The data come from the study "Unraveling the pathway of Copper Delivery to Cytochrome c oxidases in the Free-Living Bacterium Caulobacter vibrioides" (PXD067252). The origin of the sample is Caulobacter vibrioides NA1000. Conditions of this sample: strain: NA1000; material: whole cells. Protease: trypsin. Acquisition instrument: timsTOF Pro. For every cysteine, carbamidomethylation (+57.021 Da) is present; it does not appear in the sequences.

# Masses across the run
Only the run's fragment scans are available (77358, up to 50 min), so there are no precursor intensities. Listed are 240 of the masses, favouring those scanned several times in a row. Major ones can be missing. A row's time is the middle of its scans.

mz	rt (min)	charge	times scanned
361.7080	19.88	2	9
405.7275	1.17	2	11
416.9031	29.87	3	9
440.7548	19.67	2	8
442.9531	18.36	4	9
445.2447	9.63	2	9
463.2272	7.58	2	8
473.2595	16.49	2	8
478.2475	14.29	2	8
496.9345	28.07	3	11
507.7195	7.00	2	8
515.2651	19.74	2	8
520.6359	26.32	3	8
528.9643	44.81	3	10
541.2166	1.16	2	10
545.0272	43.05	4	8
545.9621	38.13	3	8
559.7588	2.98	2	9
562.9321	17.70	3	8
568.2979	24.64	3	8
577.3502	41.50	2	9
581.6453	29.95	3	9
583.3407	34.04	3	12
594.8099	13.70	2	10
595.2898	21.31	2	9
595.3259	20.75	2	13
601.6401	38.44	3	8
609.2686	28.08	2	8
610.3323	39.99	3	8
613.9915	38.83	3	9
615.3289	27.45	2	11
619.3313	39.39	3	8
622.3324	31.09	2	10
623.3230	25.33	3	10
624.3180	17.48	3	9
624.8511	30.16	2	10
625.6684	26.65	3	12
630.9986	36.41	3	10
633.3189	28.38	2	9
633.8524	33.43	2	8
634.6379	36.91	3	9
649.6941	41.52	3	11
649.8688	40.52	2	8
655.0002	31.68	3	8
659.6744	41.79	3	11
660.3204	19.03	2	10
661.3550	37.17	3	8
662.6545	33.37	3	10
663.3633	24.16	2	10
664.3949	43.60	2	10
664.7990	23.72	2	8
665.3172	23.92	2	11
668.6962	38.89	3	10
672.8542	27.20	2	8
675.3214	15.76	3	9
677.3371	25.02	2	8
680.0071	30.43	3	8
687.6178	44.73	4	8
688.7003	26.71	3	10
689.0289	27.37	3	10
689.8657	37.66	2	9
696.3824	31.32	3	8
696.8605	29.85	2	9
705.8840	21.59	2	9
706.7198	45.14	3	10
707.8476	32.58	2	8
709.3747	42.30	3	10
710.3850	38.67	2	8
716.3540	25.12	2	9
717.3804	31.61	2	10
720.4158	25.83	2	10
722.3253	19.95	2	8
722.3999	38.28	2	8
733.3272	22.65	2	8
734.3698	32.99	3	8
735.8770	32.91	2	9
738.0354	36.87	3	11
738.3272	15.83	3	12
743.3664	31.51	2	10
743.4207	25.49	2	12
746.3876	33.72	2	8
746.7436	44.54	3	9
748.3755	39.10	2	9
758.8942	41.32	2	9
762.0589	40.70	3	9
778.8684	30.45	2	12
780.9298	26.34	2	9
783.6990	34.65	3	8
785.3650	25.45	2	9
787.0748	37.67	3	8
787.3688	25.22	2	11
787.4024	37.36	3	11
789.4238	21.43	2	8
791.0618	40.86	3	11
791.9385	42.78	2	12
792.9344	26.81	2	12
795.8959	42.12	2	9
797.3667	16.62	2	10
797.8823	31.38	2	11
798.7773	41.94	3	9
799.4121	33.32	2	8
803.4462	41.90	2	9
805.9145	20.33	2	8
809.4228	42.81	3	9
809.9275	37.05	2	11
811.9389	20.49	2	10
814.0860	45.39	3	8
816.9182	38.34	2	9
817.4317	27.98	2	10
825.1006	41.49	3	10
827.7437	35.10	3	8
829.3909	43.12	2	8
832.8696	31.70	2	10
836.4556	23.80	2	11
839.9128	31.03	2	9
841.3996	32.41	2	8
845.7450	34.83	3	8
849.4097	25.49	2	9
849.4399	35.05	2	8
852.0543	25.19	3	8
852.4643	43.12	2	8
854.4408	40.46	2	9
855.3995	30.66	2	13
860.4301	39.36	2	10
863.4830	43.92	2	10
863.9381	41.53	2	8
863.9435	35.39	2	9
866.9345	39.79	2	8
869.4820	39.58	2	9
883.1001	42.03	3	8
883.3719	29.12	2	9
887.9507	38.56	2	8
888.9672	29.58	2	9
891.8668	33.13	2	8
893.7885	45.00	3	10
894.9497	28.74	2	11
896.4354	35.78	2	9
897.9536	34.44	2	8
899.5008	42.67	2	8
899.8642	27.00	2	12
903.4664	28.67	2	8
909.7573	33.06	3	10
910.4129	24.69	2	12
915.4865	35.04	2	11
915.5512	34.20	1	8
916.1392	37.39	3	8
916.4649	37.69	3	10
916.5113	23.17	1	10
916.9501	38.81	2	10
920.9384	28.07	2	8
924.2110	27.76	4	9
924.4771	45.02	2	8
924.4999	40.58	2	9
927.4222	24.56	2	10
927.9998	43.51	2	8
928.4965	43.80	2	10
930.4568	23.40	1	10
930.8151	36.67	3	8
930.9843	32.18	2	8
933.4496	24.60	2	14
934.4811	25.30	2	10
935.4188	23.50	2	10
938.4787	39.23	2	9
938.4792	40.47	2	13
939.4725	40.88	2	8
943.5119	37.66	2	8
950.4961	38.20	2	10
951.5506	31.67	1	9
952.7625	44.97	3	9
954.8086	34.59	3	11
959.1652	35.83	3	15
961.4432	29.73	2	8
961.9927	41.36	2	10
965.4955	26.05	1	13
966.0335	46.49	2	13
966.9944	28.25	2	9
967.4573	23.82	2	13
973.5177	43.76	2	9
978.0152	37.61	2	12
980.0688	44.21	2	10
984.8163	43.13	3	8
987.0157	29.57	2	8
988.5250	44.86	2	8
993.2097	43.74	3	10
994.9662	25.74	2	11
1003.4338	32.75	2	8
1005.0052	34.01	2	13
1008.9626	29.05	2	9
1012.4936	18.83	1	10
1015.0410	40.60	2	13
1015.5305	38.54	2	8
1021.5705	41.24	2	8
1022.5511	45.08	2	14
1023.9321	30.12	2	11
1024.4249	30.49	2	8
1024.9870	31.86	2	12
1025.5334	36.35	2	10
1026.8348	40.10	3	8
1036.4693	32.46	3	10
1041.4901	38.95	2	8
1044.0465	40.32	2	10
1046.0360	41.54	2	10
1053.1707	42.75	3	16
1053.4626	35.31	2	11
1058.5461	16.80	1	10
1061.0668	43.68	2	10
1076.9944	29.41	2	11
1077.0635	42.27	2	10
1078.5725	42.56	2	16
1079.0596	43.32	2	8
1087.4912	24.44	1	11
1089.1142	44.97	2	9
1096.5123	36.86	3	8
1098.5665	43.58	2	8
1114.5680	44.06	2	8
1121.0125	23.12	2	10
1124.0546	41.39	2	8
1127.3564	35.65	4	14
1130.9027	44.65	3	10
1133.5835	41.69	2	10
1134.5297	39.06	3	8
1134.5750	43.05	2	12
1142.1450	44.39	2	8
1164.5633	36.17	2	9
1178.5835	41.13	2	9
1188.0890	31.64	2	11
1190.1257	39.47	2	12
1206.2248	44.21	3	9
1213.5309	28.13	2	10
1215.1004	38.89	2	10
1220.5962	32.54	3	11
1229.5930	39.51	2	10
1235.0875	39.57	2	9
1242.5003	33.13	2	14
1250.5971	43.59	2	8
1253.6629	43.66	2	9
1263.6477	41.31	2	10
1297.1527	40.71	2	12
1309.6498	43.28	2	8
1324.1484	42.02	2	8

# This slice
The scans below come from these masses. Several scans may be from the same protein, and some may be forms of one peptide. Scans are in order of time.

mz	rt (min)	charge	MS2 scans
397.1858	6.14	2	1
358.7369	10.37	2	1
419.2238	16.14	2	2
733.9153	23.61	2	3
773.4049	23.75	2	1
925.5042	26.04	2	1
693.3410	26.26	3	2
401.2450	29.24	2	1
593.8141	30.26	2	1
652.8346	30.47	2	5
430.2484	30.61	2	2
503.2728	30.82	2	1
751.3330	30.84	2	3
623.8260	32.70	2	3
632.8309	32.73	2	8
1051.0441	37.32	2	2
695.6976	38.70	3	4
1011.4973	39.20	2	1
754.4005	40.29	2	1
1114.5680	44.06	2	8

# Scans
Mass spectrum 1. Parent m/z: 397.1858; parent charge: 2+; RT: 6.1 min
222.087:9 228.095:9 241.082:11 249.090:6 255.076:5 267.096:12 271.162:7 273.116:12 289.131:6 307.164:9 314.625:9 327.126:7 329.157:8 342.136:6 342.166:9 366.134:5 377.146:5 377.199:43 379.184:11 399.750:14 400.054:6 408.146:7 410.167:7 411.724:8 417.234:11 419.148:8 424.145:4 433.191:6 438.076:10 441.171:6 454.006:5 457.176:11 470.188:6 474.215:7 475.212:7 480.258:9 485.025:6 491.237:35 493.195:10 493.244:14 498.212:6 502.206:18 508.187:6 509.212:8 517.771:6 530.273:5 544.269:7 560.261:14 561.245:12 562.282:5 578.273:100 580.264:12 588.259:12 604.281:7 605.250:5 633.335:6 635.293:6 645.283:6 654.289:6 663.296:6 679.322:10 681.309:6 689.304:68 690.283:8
ID: NTSNAMR, 99%
Annotated peaks: 377.199 [y3], 491.237 [y4], 578.273 [y5], 679.322 [y6], 289.131 [y2-17], 474.215 [y4-17], 560.261 [y5-18], 561.245 [y5-17]

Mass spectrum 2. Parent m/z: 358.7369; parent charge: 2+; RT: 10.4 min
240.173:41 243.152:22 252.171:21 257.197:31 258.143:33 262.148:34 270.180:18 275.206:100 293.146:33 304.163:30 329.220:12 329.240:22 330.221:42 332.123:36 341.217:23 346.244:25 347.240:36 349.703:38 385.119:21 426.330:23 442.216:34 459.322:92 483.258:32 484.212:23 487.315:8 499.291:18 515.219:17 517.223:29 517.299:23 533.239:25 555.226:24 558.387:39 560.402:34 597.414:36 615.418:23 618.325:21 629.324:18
ID: TGVIAKK, 99%
Annotated peaks: 275.206 [y2], 346.244 [y3], 459.322 [y4], 558.387 [y5], 615.418 [y6], 258.143 [b3], 257.197 [y2-18], 329.220 [y3-17], 270.180 [int GVI], 341.217 [int GVIA]

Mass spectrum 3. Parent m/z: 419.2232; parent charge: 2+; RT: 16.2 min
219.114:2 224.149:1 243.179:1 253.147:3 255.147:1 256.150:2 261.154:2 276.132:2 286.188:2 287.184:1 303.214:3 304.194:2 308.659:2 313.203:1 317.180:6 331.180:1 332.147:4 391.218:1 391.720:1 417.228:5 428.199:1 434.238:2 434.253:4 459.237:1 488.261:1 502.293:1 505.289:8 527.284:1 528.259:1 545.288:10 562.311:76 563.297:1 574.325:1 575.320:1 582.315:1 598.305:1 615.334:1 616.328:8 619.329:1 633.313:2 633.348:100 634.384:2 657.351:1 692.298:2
ID: GFAGAMKR, 99%
Annotated peaks: 303.214 [y2], 434.253 [y3], 505.289 [y4], 253.147 [y4^2], 562.311 [y5], 633.348 [y6], 317.180 [y6^2], 276.132 [b3], 286.188 [y2-17], 417.228 [y3-17], 488.261 [y4-17], 545.288 [y5-17], 616.328 [y6-17], 308.659 [y6-17^2], 219.114 [int FA], 331.180 [int AMK]

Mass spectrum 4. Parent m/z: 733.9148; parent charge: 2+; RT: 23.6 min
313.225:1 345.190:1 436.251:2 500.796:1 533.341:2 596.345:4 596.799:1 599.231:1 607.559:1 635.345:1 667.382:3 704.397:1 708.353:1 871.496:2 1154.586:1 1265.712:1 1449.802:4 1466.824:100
ID: KALPADAPRPGAFR, 60%; else other, 40%
Annotated peaks: 871.496 [y8], 436.251 [y8^2], 313.225 [b3], 596.345 [b6], 667.382 [b7], 1466.824 [parent]

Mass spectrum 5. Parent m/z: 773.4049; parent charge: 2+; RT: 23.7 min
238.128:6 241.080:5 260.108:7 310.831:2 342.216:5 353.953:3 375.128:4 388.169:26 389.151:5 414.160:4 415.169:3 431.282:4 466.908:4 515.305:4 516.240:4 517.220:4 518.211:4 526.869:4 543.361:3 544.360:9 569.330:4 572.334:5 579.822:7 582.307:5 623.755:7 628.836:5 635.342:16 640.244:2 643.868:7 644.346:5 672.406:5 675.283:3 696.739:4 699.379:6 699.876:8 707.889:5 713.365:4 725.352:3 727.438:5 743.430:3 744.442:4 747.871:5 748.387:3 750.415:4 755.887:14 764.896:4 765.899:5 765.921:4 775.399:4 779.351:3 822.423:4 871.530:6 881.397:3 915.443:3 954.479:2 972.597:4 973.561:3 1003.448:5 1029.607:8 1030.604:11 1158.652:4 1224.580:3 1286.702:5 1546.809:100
ID: MQQEGTKAEIAAIR, 99%
Annotated peaks: 543.361 [y5], 672.406 [y6], 743.430 [y7], 871.530 [y8], 972.597 [y9], 1029.607 [y10], 515.305 [y10^2], 1158.652 [y11], 579.822 [y11^2], 1286.702 [y12], 643.868 [y12^2], 707.889 [y13^2], 260.108 [b2], 388.169 [b3], 675.283 [b6], 1003.448 [b9], 342.216 [y3-17], 635.342 [y12-17^2], 699.379 [y13-17^2], 764.896 [parent-17^2], 699.876 [y13-17^2 13C], 1030.604 [y10 13C]

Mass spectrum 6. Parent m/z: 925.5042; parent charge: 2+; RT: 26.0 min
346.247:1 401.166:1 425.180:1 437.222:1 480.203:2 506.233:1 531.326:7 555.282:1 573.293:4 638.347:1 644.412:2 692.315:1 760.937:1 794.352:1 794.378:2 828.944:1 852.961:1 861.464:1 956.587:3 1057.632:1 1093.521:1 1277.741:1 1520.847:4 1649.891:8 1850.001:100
ID: TVEKDGYTALQLGAGAKK, 90%
Annotated peaks: 346.247 [y3], 531.326 [y6], 644.412 [y7], 956.587 [y10], 1057.632 [y11], 1277.741 [y13], 1520.847 [y15], 760.937 [y15^2], 1649.891 [y16], 573.293 [b5], 555.282 [b5-18], 1850.001 [parent]

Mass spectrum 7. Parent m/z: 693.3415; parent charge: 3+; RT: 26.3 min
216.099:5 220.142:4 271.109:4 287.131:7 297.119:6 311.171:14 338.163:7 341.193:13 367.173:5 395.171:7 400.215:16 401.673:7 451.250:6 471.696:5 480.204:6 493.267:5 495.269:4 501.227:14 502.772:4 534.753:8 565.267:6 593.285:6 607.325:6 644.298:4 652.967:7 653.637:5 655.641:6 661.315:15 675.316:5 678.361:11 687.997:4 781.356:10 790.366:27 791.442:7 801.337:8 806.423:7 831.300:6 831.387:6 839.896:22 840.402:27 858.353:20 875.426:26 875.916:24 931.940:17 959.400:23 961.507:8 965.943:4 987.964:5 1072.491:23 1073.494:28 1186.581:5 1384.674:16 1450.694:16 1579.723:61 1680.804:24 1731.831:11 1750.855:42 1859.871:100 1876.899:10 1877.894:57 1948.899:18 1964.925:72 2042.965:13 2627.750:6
ID: LSQAVEGAHLLTGGQDCHGK, 99%
Annotated peaks: 341.193 [y3], 501.227 [y4], 801.337 [y7], 858.353 [y8], 959.400 [y9], 480.204 [y9^2], 1072.491 [y10], 593.285 [y11^2], 1450.694 [y14], 1579.723 [y15], 790.366 [y15^2], 839.896 [y16^2], 875.426 [y17^2], 1877.894 [y18], 1964.925 [y19], 400.215 [b4], 471.696 [y9-17^2], 781.356 [y15-18^2], 831.387 [y16-17^2], 1731.831 [y17-18], 1859.871 [y18-18], 311.171 [b3-18], 216.099 [int SQ], 840.402 [y16^2 13C], 1073.494 [y10 13C]

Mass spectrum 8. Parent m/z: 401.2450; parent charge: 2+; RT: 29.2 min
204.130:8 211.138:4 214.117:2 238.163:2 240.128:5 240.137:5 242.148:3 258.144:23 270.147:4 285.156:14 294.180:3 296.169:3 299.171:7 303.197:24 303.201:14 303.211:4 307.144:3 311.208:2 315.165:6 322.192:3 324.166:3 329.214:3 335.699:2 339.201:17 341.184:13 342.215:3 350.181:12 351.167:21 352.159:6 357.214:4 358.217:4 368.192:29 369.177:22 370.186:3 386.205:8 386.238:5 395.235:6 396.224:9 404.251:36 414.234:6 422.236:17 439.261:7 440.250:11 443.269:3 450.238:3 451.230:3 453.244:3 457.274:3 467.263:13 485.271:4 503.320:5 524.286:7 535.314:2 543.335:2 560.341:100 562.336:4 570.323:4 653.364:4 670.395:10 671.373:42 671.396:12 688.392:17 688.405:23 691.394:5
ID: IQGVTVGK, 99%
Annotated peaks: 204.130 [y2], 303.201 [y3], 404.251 [y4], 503.320 [y5], 560.341 [y6], 688.405 [y7], 242.148 [b2], 299.171 [b3], 386.238 [y4-18], 670.395 [y7-18], 671.373 [y7-17], 335.699 [y7-18^2], 258.144 [int GVT], 285.156 [int QGV], 357.214 [int GVTV], 386.205 [int QGVT]

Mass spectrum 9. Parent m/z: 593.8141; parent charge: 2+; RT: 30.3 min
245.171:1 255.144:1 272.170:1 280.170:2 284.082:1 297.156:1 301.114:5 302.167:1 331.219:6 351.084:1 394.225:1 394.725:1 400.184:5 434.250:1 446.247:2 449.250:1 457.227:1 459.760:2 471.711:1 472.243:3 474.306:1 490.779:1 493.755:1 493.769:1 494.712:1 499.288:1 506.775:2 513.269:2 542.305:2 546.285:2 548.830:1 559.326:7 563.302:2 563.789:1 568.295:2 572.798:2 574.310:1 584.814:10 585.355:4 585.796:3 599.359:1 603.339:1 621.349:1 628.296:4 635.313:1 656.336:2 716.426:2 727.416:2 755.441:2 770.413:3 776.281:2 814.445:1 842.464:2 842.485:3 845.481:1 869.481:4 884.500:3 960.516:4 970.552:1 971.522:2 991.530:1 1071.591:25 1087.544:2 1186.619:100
ID: no reliable match

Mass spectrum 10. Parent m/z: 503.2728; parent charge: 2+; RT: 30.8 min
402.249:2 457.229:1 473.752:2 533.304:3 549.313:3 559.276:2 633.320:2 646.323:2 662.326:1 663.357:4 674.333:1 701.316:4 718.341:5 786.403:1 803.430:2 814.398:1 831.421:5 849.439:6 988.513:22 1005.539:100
ID: RWNFGGLR, 99%
Annotated peaks: 402.249 [y4], 549.313 [y5], 663.357 [y6], 849.439 [y7], 457.229 [b3], 718.341 [b6], 831.421 [b7], 646.323 [y6-17], 701.316 [b6-17], 814.398 [b7-17], 803.430 [a7], 1005.539 [parent]

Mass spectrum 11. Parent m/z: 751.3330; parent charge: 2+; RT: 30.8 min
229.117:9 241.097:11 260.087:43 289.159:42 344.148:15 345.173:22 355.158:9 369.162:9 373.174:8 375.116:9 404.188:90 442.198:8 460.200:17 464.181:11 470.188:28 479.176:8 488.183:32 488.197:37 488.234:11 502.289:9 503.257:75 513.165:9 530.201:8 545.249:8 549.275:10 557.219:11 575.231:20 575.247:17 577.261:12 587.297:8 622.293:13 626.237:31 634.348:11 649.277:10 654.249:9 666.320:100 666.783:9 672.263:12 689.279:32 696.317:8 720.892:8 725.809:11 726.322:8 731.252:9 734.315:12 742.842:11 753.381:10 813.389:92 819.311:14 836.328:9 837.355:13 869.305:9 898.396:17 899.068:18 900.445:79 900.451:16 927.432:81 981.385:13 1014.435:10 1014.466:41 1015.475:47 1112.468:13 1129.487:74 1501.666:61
ID: no peptide assigned

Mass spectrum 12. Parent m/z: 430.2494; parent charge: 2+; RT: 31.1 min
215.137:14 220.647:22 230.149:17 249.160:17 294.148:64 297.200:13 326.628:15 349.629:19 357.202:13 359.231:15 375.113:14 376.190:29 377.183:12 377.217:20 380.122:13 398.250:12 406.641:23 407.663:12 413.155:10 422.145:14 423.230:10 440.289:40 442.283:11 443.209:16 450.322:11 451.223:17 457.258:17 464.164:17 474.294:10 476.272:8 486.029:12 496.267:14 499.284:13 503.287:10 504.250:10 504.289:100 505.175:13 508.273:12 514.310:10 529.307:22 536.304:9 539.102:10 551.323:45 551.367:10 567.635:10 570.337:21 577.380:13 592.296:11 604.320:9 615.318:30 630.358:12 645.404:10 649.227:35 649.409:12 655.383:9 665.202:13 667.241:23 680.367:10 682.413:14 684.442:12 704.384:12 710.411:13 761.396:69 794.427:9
ID: none found

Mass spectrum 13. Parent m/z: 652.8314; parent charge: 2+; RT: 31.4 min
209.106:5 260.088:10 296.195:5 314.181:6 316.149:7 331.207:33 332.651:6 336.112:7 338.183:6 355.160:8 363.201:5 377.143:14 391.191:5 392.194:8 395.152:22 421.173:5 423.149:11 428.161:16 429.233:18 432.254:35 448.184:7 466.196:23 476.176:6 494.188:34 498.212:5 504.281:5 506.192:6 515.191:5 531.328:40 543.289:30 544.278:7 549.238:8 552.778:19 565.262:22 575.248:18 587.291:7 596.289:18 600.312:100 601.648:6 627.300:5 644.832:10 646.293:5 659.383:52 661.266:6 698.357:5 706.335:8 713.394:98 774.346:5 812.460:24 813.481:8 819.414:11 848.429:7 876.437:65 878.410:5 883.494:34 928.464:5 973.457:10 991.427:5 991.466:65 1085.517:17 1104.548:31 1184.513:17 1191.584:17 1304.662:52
ID: LSLDGCQVTGVR, 99%
Annotated peaks: 331.207 [y3], 432.254 [y4], 531.328 [y5], 659.383 [y6], 819.414 [y7], 876.437 [y8], 991.466 [y9], 1104.548 [y10], 552.778 [y10^2], 1191.584 [y11], 596.289 [y11^2], 429.233 [b4], 646.293 [b6], 774.346 [b7], 314.181 [y3-17], 973.457 [y9-18], 587.291 [y11-18^2], 296.195 [b3-18], 1304.662 [parent], 316.149 [int SLD]

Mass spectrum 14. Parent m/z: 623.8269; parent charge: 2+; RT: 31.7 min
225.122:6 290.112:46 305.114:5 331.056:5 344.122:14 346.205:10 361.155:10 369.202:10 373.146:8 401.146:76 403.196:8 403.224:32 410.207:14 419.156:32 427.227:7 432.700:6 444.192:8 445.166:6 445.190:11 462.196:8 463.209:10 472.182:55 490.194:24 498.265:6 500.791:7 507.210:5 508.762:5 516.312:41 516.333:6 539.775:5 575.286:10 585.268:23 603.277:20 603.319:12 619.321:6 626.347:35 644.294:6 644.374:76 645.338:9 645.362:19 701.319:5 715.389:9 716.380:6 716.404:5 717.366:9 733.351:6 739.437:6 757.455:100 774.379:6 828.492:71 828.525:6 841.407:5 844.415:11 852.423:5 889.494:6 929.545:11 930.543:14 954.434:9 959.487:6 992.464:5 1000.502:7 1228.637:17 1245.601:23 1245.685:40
ID: D[-18.0106]GYTALQLGAGAK, 75%; else DGYT[-18.0106]ALQLGAGAK, 10%; else other, 15%
Same sequence; the site is what is uncertain.
Annotated peaks for the first candidate: 346.205 [y4], 403.224 [y5], 516.312 [y6], 644.374 [y7], 757.455 [y8], 828.492 [y9], 929.545 [y10], 419.156 [b4], 490.194 [b5], 603.277 [b6], 844.415 [b8], 401.146 [b4-18], 472.182 [b5-18], 585.268 [b6-18], 290.112 [a3], 462.196 [a5]

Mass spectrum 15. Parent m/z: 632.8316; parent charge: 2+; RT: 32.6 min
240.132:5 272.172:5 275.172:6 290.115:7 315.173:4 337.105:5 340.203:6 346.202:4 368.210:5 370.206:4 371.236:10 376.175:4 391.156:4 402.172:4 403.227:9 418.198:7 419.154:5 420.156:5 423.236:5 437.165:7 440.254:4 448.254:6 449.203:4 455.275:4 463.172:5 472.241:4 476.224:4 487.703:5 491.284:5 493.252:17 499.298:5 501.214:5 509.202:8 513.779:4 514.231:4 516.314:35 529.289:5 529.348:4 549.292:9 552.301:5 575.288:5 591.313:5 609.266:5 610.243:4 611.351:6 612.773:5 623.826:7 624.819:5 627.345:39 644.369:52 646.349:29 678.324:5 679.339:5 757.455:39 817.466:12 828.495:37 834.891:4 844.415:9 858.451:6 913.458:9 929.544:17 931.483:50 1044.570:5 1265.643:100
ID: DGYTALQLGAGAK, 99%
Annotated peaks: 275.172 [y3], 346.202 [y4], 403.227 [y5], 516.314 [y6], 644.369 [y7], 757.455 [y8], 828.495 [y9], 929.544 [y10], 437.165 [b4], 627.345 [y7-17], 419.154 [b4-18], 844.415 [b8-18], 623.826 [parent-18^2], 370.206 [int QLGA]

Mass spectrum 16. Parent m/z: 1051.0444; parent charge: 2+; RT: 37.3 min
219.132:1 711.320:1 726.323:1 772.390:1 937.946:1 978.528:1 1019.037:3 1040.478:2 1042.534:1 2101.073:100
ID: M[+15.9949]AGHLGQETVTTLNVTVWK, 60%; else other, 40%
Annotated peaks: 711.320 [b7], 1040.478 [b10], 1019.037 [parent-64^2], 1042.534 [parent-17^2], 2101.073 [parent]

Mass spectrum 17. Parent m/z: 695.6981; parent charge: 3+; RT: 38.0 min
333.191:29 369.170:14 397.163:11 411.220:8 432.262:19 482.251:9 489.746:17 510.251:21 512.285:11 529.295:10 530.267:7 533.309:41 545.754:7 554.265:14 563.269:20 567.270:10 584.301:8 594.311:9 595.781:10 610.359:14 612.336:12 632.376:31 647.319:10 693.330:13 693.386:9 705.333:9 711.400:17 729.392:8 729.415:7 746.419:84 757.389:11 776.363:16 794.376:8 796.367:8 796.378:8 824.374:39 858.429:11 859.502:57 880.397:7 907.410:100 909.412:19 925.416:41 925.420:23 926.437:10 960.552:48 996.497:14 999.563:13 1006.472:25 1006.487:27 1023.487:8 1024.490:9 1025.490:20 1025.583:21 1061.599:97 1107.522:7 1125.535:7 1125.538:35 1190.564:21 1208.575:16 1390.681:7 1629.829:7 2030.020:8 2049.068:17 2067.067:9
ID: MAGHLGQETVTTLNVTVWK, 99%
Annotated peaks: 333.191 [y2], 432.262 [y3], 533.309 [y4], 632.376 [y5], 746.419 [y6], 859.502 [y7], 960.552 [y8], 1061.599 [y9], 397.163 [b4], 510.251 [b5], 567.270 [b6], 824.374 [b8], 925.420 [b9], 1024.490 [b10], 1125.535 [b11], 563.269 [b11^2], 729.392 [y6-17], 907.410 [b9-18], 1006.472 [b10-18], 1107.522 [b11-18], 554.265 [b11-18^2], 1208.575 [b12-18], 369.170 [a4], 482.251 [a5], 796.378 [a8], 996.497 [a10]

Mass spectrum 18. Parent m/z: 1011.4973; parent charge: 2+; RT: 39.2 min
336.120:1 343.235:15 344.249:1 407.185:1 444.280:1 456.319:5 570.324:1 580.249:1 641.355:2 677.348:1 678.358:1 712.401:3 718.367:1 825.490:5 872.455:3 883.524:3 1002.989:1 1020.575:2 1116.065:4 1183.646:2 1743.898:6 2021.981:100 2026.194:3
ID: YDGVLCMYHDQALIPVK, 90%
Annotated peaks: 343.235 [y3], 456.319 [y4], 883.524 [y8], 1020.575 [y9], 1183.646 [y10], 1743.898 [y15], 872.455 [y15^2], 336.120 [b3], 1002.989 [parent-17^2], 2021.981 [parent]

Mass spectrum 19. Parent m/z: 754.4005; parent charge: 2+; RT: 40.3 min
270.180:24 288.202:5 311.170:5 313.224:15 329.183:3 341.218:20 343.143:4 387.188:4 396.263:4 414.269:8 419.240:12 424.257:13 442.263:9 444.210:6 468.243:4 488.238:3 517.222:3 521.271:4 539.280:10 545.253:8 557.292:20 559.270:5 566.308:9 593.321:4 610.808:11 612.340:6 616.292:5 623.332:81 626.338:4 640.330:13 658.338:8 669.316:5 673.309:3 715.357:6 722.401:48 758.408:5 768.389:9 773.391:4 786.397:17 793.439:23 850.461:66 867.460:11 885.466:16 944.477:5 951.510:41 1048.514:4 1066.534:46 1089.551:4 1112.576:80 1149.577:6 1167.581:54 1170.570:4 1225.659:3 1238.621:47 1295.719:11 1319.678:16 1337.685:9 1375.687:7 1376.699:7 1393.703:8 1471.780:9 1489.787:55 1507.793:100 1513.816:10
ID: LGVATDTGAVGFMIR, 99%
Annotated peaks: 288.202 [y2], 419.240 [y3], 566.308 [y4], 623.332 [y5], 722.401 [y6], 793.439 [y7], 850.461 [y8], 951.510 [y9], 1066.534 [y10], 1167.581 [y11], 1238.621 [y12], 1337.685 [y13], 270.180 [b3], 341.218 [b4], 442.263 [b5], 557.292 [b6], 658.338 [b7], 715.357 [b8], 786.397 [b9], 885.466 [b10], 1089.551 [b12], 1048.514 [y10-18], 1149.577 [y11-18], 610.808 [y12-18^2], 1319.678 [y13-18], 1376.699 [y14-18], 424.257 [b5-18], 539.280 [b6-18], 640.330 [b7-18], 768.389 [b9-18], 867.460 [b10-18], 313.224 [a4], 414.269 [a5], 1507.793 [parent], 329.183 [int GVAT], 387.188 [int VATD]

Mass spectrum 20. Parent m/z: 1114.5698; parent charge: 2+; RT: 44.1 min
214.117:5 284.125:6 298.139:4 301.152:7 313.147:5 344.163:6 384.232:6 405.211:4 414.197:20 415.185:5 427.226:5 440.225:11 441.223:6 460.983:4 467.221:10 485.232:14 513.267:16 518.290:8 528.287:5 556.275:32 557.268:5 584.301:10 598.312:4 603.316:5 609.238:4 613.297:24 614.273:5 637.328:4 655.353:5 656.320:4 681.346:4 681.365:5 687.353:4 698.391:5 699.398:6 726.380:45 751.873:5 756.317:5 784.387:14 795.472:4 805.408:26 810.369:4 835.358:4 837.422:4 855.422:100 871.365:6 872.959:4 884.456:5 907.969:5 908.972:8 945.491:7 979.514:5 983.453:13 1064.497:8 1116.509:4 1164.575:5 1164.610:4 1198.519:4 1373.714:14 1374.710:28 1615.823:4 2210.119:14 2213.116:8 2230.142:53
ID: AEAAAAAGLEPIVCVGETLETR, 90%
Annotated peaks: 405.211 [y3], 518.290 [y4], 805.408 [y7], 1064.497 [y9], 1373.714 [y12], 687.353 [y12^2], 751.873 [y13^2], 1615.823 [y14], 907.969 [y17^2], 414.197 [b5], 485.232 [b6], 556.275 [b7], 613.297 [b8], 726.380 [b9], 855.422 [b10], 1164.610 [b13], 467.221 [b6-18], 837.422 [b10-18], 214.117 [int AAA]

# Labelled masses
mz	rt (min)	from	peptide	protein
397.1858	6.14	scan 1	NTSNAMR	rplC
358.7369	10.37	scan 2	TGVIAKK	rplC
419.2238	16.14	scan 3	GFAGAMKR	rplC
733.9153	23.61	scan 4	KALPADAPRPGAFR (uncertain)	rplC, if the peptide is right
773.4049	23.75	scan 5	MQQEGTKAEIAAIR	zapA
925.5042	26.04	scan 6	TVEKDGYTALQLGAGAKK	rplC
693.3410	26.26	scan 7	LSQAVEGAHLLTGGQDCHGK	tpiA
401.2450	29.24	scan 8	IQGVTVGK	rplC
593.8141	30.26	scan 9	not assigned	-
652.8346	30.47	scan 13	LSLDGCQVTGVR	rplC
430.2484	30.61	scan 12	not assigned	-
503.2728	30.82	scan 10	RWNFGGLR	rplC
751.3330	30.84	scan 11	not assigned	-
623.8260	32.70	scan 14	D[-18.0106]GYTALQLGAGAK (site uncertain)	rplC
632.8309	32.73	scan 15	DGYTALQLGAGAK	rplC
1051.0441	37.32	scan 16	M[+15.9949]AGHLGQETVTTLNVTVWK (uncertain)	rplC, if the peptide is right
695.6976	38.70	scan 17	MAGHLGQETVTTLNVTVWK	rplC
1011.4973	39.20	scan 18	YDGVLCMYHDQALIPVK	pdxA
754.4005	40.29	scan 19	LGVATDTGAVGFMIR	ATP phosphoribosyltransferase regulatory subunit (A0A0H3CDV1)
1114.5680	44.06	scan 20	AEAAAAAGLEPIVCVGETLETR	tpiA

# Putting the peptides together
- Scans 1, 2, 3, 6, 8, 10, 13, 14, 15 and 17: 9 peptides of Large ribosomal subunit protein uL3 (rplC, Q9A8V3). These scans cover residues 8-14, 33-62, 65-71, 115-137 and 167-185 of its 255 residues. Scans 4 and 16 may belong here too.
- Scans 7 and 20: 2 peptides of Triosephosphate isomerase (tpiA, Q9A733). These scans cover residues 56-75 and 119-140 of its 253 residues.